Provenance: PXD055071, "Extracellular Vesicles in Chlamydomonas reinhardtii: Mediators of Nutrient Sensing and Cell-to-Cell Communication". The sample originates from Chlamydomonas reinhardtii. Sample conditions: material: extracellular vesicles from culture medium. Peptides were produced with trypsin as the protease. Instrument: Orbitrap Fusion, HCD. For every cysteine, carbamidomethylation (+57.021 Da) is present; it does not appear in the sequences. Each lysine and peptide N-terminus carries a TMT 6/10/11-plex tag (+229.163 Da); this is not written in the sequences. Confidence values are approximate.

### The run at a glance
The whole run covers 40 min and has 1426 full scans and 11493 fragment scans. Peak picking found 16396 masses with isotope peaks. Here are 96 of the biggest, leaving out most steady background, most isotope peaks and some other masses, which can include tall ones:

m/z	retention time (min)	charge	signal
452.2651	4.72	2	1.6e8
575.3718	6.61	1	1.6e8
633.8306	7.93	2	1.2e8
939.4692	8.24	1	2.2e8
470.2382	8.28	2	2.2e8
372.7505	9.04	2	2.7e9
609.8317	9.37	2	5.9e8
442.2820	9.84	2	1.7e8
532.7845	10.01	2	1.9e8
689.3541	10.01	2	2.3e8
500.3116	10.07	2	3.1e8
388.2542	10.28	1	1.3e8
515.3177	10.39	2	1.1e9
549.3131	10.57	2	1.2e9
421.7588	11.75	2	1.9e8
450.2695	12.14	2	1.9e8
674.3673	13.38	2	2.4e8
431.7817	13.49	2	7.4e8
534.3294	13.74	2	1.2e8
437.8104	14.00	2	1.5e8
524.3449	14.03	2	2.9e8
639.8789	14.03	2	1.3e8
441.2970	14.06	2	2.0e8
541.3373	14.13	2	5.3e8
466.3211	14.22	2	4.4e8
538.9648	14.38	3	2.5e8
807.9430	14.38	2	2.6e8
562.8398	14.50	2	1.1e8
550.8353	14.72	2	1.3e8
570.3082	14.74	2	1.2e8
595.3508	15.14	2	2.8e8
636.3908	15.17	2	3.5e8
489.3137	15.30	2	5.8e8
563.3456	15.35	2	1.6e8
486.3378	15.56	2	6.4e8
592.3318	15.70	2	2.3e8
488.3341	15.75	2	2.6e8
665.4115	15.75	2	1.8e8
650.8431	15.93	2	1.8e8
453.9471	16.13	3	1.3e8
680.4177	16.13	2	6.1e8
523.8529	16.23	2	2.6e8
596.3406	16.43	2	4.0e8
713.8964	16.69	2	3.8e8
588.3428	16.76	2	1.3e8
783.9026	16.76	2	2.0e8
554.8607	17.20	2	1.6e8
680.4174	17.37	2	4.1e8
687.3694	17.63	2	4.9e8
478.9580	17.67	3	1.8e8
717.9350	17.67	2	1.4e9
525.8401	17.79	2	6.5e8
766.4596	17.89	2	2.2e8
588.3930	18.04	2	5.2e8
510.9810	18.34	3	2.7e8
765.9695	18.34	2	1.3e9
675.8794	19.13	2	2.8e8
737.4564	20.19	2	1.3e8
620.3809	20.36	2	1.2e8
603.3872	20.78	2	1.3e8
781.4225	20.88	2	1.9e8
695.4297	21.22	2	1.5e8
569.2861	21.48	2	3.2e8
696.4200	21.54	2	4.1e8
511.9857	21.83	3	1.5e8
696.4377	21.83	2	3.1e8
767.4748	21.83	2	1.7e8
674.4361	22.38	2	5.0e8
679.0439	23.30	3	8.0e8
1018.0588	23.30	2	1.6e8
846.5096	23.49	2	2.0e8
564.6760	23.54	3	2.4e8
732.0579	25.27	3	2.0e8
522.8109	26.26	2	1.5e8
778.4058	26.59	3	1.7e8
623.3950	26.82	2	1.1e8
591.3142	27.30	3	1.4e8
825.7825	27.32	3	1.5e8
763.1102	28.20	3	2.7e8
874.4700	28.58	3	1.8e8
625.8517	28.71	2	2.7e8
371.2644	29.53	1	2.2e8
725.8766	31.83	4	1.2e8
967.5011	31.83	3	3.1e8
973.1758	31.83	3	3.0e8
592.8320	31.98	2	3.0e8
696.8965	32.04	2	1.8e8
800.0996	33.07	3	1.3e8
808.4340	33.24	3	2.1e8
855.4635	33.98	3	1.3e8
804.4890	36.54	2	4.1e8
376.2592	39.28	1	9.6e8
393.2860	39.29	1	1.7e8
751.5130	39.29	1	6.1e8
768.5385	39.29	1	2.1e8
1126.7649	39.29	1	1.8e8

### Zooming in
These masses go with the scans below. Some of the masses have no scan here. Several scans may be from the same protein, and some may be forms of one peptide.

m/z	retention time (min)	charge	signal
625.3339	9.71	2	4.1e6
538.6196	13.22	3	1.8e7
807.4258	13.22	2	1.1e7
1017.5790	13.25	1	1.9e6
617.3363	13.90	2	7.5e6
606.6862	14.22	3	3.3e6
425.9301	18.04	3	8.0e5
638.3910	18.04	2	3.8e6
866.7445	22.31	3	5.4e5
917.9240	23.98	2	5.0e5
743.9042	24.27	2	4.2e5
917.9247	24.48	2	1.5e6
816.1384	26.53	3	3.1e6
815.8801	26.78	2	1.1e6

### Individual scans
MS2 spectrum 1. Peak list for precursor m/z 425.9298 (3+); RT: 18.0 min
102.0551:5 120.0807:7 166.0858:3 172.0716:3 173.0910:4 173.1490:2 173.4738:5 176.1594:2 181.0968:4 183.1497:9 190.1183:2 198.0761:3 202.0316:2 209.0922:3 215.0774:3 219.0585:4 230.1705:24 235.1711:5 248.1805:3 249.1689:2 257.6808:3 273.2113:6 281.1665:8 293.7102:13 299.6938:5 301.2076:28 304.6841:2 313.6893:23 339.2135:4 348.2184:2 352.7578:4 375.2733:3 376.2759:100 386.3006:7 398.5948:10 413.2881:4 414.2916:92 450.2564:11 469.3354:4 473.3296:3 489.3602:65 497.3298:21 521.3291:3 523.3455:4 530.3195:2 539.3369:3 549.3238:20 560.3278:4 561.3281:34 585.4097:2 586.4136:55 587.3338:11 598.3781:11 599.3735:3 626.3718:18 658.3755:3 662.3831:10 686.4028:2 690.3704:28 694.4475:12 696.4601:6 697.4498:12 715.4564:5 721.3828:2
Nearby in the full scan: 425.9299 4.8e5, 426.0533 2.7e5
Annotation: 376.2759 is y1 | 489.3602 is y2 | 586.4136 is y3 | 293.7102 is y3^2 | 715.4564 is y4 | 301.2076 is b1 | 414.2916 is b2 | 561.3281 is b3 | 690.3704 is b4 | 697.4498 is y4-18 | 497.3298 is b3-64 | 626.3718 is b4-64 | 273.2113 is a1 | 386.3006 is a2 | 102.0551 is imm E | 230.1705 is tag ion
Peptide call: ALM(+15.99)EPLK [0.99]
From: 30S ribosomal protein 3, chloroplastic (CHLRE_02g083950v5, A8I8A3)

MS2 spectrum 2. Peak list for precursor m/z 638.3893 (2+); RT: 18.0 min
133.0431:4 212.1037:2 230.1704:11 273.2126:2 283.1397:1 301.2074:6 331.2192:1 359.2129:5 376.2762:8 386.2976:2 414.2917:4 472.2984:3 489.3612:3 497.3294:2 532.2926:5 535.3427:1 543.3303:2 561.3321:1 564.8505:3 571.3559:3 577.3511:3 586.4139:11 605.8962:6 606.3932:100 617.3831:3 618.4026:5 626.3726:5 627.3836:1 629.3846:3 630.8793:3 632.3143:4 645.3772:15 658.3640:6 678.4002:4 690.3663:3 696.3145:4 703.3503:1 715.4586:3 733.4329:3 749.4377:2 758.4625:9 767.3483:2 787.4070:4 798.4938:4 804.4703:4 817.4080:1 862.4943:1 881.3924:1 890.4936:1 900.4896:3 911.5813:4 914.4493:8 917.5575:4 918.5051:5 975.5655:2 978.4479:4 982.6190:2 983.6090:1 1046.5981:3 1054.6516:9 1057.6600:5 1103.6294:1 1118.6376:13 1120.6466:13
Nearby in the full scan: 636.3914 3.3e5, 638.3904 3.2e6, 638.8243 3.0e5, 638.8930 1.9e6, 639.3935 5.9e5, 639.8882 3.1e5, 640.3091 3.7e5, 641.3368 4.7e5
Same neutral mass as scan 1, at another charge and at about the same time. The peaks in common include scan 1's b1, b2, b3, b4, y1, y2, y3 and y4.
Annotation: 376.2762 is y1 | 489.3612 is y2 | 586.4139 is y3 | 715.4586 is y4 | 862.4943 is y5 | 975.5655 is y6 | 301.2074 is b1 | 414.2917 is b2 | 561.3321 is b3 | 690.3663 is b4 | 787.4070 is b5 | 900.4896 is b6 | 798.4938 is y5-64 | 911.5813 is y6-64 | 497.3294 is b3-64 | 626.3726 is b4-64 | 273.2126 is a1 | 386.2976 is a2 | 606.3932 is parent-64^2 | 629.3846 is parent-18^2 | 230.1704 is tag ion
Peptide call: ALM(+15.99)EPLK [0.99]
From: 30S ribosomal protein 3, chloroplastic (CHLRE_02g083950v5, A8I8A3)

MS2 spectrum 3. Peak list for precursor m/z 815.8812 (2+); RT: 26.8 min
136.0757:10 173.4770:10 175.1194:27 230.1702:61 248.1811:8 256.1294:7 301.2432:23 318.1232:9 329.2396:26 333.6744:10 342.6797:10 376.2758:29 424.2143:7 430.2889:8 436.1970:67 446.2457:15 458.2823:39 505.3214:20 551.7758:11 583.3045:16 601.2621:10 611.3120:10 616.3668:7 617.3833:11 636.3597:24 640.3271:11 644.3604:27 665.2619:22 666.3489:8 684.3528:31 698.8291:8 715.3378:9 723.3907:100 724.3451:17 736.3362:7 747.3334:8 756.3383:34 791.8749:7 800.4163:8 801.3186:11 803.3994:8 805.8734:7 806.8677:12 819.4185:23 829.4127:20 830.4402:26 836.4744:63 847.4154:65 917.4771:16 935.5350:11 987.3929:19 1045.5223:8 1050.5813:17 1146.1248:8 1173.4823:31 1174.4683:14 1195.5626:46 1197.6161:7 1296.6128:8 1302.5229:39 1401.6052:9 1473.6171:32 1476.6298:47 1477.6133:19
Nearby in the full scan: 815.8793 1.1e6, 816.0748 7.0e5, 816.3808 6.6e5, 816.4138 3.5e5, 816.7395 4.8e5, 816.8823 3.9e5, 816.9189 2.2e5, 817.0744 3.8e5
Annotation: 175.1194 is y1 | 436.1970 is y3 | 801.3186 is y6 | 987.3929 is y7 | 1173.4823 is y8 | 1302.5229 is y9 | 329.2396 is b1 | 458.2823 is b2 | 644.3604 is b3 | 830.4402 is b4 | 917.4771 is b5 | 1195.5626 is b7 | 1296.6128 is b8 | 318.1232 is y2-17 | 301.2432 is a1 | 430.2889 is a2 | 616.3668 is a3 | 136.0757 is imm Y | 230.1702 is tag ion
Peptide call: VEWWSYDTCR [0.99]
From: Pherophorin domain-containing protein (CHLRE_17g696500v5, A8IQY5)

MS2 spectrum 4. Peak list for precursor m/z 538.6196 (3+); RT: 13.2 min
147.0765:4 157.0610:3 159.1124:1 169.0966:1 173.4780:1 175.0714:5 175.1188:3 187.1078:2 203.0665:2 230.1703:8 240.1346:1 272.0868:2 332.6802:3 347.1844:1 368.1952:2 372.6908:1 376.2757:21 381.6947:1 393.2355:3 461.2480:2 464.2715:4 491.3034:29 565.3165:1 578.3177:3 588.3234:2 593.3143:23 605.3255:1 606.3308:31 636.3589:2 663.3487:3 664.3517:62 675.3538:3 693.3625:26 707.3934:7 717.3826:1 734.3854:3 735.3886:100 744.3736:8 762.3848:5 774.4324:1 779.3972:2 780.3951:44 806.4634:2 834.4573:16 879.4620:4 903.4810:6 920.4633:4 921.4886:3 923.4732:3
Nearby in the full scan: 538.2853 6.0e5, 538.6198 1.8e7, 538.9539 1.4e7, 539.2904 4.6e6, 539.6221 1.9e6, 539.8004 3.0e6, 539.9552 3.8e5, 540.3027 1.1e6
Annotation: 376.2757 is y1 | 491.3034 is y2 | 606.3308 is y3 | 693.3625 is y4 | 347.1844 is y4^2 | 780.3951 is y5 | 879.4620 is y6 | 393.2355 is b1 | 464.2715 is b2 | 593.3143 is b3 | 664.3517 is b4 | 735.3886 is b5 | 834.4573 is b6 | 921.4886 is b7 | 588.3234 is y3-18 | 675.3538 is y4-18 | 762.3848 is y5-18 | 381.6947 is y5-18^2 | 717.3826 is b5-18 | 903.4810 is b7-18 | 565.3165 is a3 | 636.3589 is a4 | 707.3934 is a5 | 806.4634 is a6 | 147.0765 is int SS-28 | 157.0610 is int SS-18 | 159.1124 is int VS-28 | 169.0966 is int VS-18 | 175.0714 is int SS | 187.1078 is int VS | 203.0665 is int SD | 230.1703 is tag ion
Peptide call: YAEAAVSSDDK [0.99]
From: 30S ribosomal protein 3, chloroplastic (CHLRE_02g083950v5, A8I8A3)

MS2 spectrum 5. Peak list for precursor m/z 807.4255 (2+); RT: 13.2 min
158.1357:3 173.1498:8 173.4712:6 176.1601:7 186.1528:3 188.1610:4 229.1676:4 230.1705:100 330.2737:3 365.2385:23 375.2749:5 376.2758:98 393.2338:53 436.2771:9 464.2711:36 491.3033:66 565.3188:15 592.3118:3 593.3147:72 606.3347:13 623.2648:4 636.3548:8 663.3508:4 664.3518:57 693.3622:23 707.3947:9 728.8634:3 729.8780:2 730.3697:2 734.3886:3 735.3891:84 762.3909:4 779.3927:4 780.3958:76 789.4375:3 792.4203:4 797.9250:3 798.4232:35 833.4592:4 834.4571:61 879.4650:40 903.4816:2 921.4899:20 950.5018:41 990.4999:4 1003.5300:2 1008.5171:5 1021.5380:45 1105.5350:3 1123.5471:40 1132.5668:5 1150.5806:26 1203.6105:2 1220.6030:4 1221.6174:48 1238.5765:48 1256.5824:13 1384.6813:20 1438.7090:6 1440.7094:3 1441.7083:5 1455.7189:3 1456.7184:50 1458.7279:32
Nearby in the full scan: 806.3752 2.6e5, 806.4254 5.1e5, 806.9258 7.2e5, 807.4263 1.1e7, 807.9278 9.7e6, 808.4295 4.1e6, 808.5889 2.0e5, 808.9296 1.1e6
The same neutral mass as scan 4, in a different charge state and at about the same time. Recurring here: scan 4's b6, b7, y1, y2, y3, y4, y5 and y6.
Annotation: 376.2758 is y1 | 491.3033 is y2 | 606.3347 is y3 | 693.3622 is y4 | 780.3958 is y5 | 879.4650 is y6 | 950.5018 is y7 | 1021.5380 is y8 | 1150.5806 is y9 | 1221.6174 is y10 | 393.2338 is b1 | 464.2711 is b2 | 593.3147 is b3 | 664.3518 is b4 | 735.3891 is b5 | 834.4571 is b6 | 921.4899 is b7 | 1008.5171 is b8 | 1123.5471 is b9 | 1238.5765 is b10 | 762.3909 is y5-18 | 1003.5300 is y8-18 | 1132.5668 is y9-18 | 1203.6105 is y10-18 | 903.4816 is b7-18 | 1105.5350 is b9-18 | 365.2385 is a1 | 436.2771 is a2 | 565.3188 is a3 | 636.3548 is a4 | 707.3947 is a5 | 798.4232 is parent-18^2 | 230.1705 is tag ion
Peptide call: YAEAAVSSDDK [0.99]
From: 30S ribosomal protein 3, chloroplastic (CHLRE_02g083950v5, A8I8A3)

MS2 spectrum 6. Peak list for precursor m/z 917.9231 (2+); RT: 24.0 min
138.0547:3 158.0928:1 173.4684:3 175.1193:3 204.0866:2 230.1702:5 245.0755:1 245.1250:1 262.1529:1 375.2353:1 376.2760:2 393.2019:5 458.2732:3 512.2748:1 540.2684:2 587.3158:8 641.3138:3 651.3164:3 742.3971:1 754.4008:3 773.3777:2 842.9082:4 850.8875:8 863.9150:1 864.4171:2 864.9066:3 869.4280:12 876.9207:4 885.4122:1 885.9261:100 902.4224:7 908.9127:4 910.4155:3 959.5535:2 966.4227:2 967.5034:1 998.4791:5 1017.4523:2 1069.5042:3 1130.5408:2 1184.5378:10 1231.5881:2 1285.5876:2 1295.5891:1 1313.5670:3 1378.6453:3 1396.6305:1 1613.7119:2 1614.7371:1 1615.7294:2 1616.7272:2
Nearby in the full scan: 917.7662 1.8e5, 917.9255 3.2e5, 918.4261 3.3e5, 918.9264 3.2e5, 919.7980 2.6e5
Annotation: 175.1193 is y1 | 262.1529 is y2 | 375.2353 is y3 | 651.3164 is y5 | 966.4227 is y8 | 1295.5891 is y11 | 393.2019 is b1 | 540.2684 is b2 | 641.3138 is b3 | 754.4008 is b4 | 869.4280 is b5 | 998.4791 is b6 | 1069.5042 is b7 | 1184.5378 is b8 | 1313.5670 is b9 | 158.0928 is y1-17 | 245.1250 is y2-17 | 458.2732 is y4-64 | 587.3158 is y5-64 | 773.3777 is y7-64 | 902.4224 is y8-64 | 1017.4523 is y9-64 | 1130.5408 is y10-64 | 1231.5881 is y11-64 | 1378.6453 is y12-64 | 512.2748 is a2 | 1285.5876 is a9 | 885.9261 is parent-64^2 | 908.9127 is parent-18^2 | 230.1702 is tag ion
Peptide call: M(+31.99)FTLDEADEM(+15.99)LSR [0.90]
From: RNA helicase (CHLRE_06g298650v5, A0A2K3DQS2)

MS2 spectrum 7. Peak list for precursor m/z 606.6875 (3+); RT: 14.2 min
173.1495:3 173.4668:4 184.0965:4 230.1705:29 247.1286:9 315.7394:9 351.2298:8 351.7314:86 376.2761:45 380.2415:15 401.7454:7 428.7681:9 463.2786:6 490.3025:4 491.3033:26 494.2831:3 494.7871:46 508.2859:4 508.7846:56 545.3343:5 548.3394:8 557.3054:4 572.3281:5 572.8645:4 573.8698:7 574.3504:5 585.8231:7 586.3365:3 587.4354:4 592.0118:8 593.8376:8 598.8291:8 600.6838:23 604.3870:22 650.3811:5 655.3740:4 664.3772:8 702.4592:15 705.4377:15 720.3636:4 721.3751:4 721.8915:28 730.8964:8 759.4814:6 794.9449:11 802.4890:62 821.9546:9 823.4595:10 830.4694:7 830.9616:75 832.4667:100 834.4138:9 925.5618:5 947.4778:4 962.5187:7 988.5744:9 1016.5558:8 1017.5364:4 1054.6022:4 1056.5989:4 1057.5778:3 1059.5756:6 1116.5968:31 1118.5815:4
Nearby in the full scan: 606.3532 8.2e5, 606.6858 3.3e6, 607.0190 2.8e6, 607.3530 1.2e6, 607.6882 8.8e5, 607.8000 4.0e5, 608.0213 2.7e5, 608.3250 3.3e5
Annotation: 376.2761 is y1 | 491.3033 is y2 | 604.3870 is y3 | 705.4377 is y4 | 802.4890 is y5 | 401.7454 is y5^2 | 962.5187 is y6 | 1059.5756 is y7 | 1116.5968 is y8 | 587.4354 is b1 | 702.4592 is b2 | 351.7314 is b2^2 | 759.4814 is b3 | 380.2415 is b3^2 | 428.7681 is b4^2 | 1016.5558 is b5 | 508.7846 is b5^2 | 557.3054 is b6^2 | 664.3772 is b8^2 | 721.8915 is b9^2 | 598.8291 is b7-18^2 | 655.3740 is b8-18^2 | 600.6838 is parent-18^3 | 230.1705 is tag ion
Peptide call: KDGPCPTIDK [0.99]
From: Pherophorin domain-containing protein (CHLRE_17g696500v5, A8IQY5)

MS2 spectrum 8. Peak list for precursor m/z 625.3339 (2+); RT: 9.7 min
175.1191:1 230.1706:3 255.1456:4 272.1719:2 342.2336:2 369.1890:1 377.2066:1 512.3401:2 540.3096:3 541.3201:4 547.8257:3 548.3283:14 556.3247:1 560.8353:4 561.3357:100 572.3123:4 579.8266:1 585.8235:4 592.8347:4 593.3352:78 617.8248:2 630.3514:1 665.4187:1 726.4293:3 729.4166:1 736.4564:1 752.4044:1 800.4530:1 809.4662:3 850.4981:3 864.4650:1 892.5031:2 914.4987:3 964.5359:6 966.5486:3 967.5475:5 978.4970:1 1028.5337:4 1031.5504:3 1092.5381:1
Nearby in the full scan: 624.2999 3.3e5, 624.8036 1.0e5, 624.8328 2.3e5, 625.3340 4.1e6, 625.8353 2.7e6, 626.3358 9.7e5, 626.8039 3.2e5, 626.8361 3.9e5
Annotation: 175.1191 is y1 | 272.1719 is y2 | 556.3247 is y5 | 726.4293 is y7 | 377.2066 is b1 | 864.4650 is b6 | 978.4970 is b7 | 255.1456 is y2-17 | 369.1890 is y3-17 | 809.4662 is y8-64 | 630.3514 is b4-64 | 729.4166 is b5-64 | 800.4530 is b6-64 | 914.4987 is b7-64 | 593.3352 is parent-64^2 | 230.1706 is tag ion
Peptide call: M(+15.99)M(+15.99)GIVANPR [0.90]
From: Small ribosomal subunit protein uS13 (RPS18, P49202)

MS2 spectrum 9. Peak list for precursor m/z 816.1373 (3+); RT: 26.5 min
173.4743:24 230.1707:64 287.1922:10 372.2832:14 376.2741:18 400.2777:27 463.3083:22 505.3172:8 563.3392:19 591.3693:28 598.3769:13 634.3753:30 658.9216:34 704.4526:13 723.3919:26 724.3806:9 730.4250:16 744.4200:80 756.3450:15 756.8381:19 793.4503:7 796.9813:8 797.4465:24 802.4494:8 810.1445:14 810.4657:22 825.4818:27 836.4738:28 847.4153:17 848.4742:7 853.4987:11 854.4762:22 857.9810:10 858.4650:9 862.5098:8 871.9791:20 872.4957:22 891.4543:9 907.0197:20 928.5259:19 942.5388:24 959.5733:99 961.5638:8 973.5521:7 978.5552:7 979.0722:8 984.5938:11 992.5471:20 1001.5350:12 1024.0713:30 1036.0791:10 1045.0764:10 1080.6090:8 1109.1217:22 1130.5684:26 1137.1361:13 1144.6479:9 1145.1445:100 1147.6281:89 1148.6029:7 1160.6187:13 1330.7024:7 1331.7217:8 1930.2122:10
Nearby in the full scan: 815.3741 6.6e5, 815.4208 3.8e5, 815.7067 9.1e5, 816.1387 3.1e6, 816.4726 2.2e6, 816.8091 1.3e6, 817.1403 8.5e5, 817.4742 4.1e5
Annotation: 376.2741 is y1 | 463.3083 is y2 | 591.3693 is y3 | 704.4526 is y4 | 862.5098 is y6 | 959.5733 is y7 | 658.9216 is y8^2 | 796.9813 is y10^2 | 825.4818 is y11^2 | 907.0197 is y12^2 | 942.5388 is y13^2 | 1024.0713 is y14^2 | 1080.6090 is y15^2 | 287.1922 is b1 | 400.2777 is b2 | 563.3392 is b3 | 634.3753 is b4 | 797.4465 is b5 | 854.4762 is b6 | 1001.5350 is b7 | 1130.5684 is b8 | 744.4200 is b9^2 | 836.4738 is b11^2 | 871.9791 is b12^2 | 928.5259 is b13^2 | 992.5471 is b14^2 | 1036.0791 is b15^2 | 372.2832 is a2 | 810.1445 is parent-18^3 | 810.4657 is parent-17^3 | 230.1707 is tag ion
Peptide call: GIYAYGFEKPSAIQSK [0.99]
From: RNA helicase (CHLRE_06g298650v5, A0A2K3DQS2)

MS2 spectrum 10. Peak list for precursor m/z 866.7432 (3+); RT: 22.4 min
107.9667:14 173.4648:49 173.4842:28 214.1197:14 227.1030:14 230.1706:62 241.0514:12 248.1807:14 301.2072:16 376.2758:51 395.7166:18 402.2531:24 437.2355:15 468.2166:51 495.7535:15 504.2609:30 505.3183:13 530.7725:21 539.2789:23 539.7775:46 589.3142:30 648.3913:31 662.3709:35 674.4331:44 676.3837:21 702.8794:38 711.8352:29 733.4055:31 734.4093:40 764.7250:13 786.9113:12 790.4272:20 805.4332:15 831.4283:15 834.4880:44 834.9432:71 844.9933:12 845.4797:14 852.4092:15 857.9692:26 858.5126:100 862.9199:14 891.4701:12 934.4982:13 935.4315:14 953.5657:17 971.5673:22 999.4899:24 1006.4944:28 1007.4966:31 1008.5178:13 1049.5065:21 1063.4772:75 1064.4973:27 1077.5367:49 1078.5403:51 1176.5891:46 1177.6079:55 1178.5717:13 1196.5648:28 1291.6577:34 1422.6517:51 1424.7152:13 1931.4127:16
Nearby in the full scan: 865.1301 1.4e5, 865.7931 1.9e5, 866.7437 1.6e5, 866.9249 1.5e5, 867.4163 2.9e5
Annotation: 376.2758 is y1 | 505.3183 is y2 | 676.3837 is y4 | 805.4332 is y5 | 1049.5065 is y7 | 1196.5648 is y8 | 1422.6517 is y10 | 711.8352 is y10^2 | 935.4315 is b6 | 1063.4772 is b8 | 1176.5891 is b9 | 1178.5717 is y8-18 | 999.4899 is b8-64 | 230.1706 is tag ion
Peptide call: NM(+15.99)VCNAAGIPEFDEEGNEK [0.90]
From: C2 domain-containing protein (CHLRE_12g559450v5, A0A2K3D5L8)

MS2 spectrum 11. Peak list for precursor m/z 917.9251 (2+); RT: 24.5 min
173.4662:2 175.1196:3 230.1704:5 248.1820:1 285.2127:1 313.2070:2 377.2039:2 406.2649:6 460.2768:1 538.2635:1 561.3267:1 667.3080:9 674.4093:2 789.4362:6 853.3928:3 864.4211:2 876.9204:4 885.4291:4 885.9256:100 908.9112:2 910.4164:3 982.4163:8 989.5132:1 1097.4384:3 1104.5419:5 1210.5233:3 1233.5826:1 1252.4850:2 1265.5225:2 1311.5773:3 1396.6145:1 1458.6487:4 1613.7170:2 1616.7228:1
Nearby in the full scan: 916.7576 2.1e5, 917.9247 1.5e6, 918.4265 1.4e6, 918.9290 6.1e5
Annotation: 175.1196 is y1 | 538.2635 is y4 | 667.3080 is y5 | 982.4163 is y8 | 1097.4384 is y9 | 1210.5233 is y10 | 1311.5773 is y11 | 1458.6487 is y12 | 377.2039 is b1 | 460.2768 is b2-64 | 561.3267 is b3-64 | 674.4093 is b4-64 | 789.4362 is b5-64 | 989.5132 is b7-64 | 1104.5419 is b8-64 | 1233.5826 is b9-64 | 1396.6145 is b10-64 | 885.9256 is parent-64^2 | 908.9112 is parent-18^2 | 230.1704 is tag ion
Peptide call: M(+15.99)FTLDEADEM(+31.99)LSR [0.85]; other [0.15]
From: RNA helicase (CHLRE_06g298650v5, A0A2K3DQS2)

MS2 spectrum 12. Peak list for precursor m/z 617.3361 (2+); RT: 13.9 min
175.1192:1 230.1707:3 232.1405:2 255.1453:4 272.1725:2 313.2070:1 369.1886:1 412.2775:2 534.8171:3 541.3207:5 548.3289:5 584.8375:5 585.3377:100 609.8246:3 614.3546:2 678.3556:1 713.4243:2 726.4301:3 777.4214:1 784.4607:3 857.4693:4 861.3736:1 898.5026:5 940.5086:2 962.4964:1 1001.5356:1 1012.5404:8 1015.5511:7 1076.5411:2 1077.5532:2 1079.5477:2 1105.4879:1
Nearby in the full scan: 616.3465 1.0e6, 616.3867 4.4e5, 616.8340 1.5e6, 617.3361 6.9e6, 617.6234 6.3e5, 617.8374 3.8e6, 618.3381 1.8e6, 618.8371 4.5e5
Against scan 8, this peptide measures about 16.00 Da lighter. The peaks in common include that scan's y1, y2 and y7. Shifted by that mass: that scan's b7 to 962.4964.
Annotation: 175.1192 is y1 | 272.1725 is y2 | 726.4301 is y7 | 857.4693 is y8 | 678.3556 is b4 | 777.4214 is b5 | 962.4964 is b7 | 255.1453 is y2-17 | 369.1886 is y3-17 | 614.3546 is b4-64 | 713.4243 is b5-64 | 784.4607 is b6-64 | 898.5026 is b7-64 | 585.3377 is parent-64^2 | 230.1707 is tag ion
Peptide call: M(+15.99)MGIVANPR [0.85]; other [0.15]
From: Small ribosomal subunit protein uS13 (RPS18, P49202)

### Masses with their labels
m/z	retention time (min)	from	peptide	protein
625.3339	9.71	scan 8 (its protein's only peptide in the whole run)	M(+15.99)M(+15.99)GIVANPR	RPS18 (rests on one peptide)
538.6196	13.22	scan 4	YAEAAVSSDDK	30S ribosomal protein 3, chloroplastic (A8I8A3)
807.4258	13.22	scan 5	YAEAAVSSDDK	30S ribosomal protein 3, chloroplastic (A8I8A3)
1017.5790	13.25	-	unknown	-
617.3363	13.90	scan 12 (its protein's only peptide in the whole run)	M(+15.99)MGIVANPR	RPS18 (rests on one peptide)
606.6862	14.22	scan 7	KDGPCPTIDK	Pherophorin domain-containing protein (A8IQY5)
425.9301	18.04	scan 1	ALM(+15.99)EPLK	30S ribosomal protein 3, chloroplastic (A8I8A3)
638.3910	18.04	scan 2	ALM(+15.99)EPLK	30S ribosomal protein 3, chloroplastic (A8I8A3)
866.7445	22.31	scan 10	NM(+15.99)VCNAAGIPEFDEEGNEK	C2 domain-containing protein (A0A2K3D5L8)
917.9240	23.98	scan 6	M(+31.99)FTLDEADEM(+15.99)LSR	RNA helicase (A0A2K3DQS2)
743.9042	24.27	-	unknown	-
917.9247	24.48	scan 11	M(+15.99)FTLDEADEM(+31.99)LSR	RNA helicase (A0A2K3DQS2)
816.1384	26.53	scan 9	GIYAYGFEKPSAIQSK	RNA helicase (A0A2K3DQS2)
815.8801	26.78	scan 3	VEWWSYDTCR	Pherophorin domain-containing protein (A8IQY5)

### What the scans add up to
- Scans 1, 2, 4 and 5: 2 peptides of 30S ribosomal protein 3, chloroplastic (CHLRE_02g083950v5, A8I8A3). These scans cover residues 151-168 of its 298 residues.
- Scans 3 and 7: 2 peptides of Pherophorin domain-containing protein (CHLRE_17g696500v5, A8IQY5). These scans cover residues 290-299 and 346-355 of its 383 residues.
- Scans 6, 9 and 11: 2 peptides of RNA helicase (CHLRE_06g298650v5, A0A2K3DQS2). These scans cover residues 105-120 and 236-248 of its 464 residues.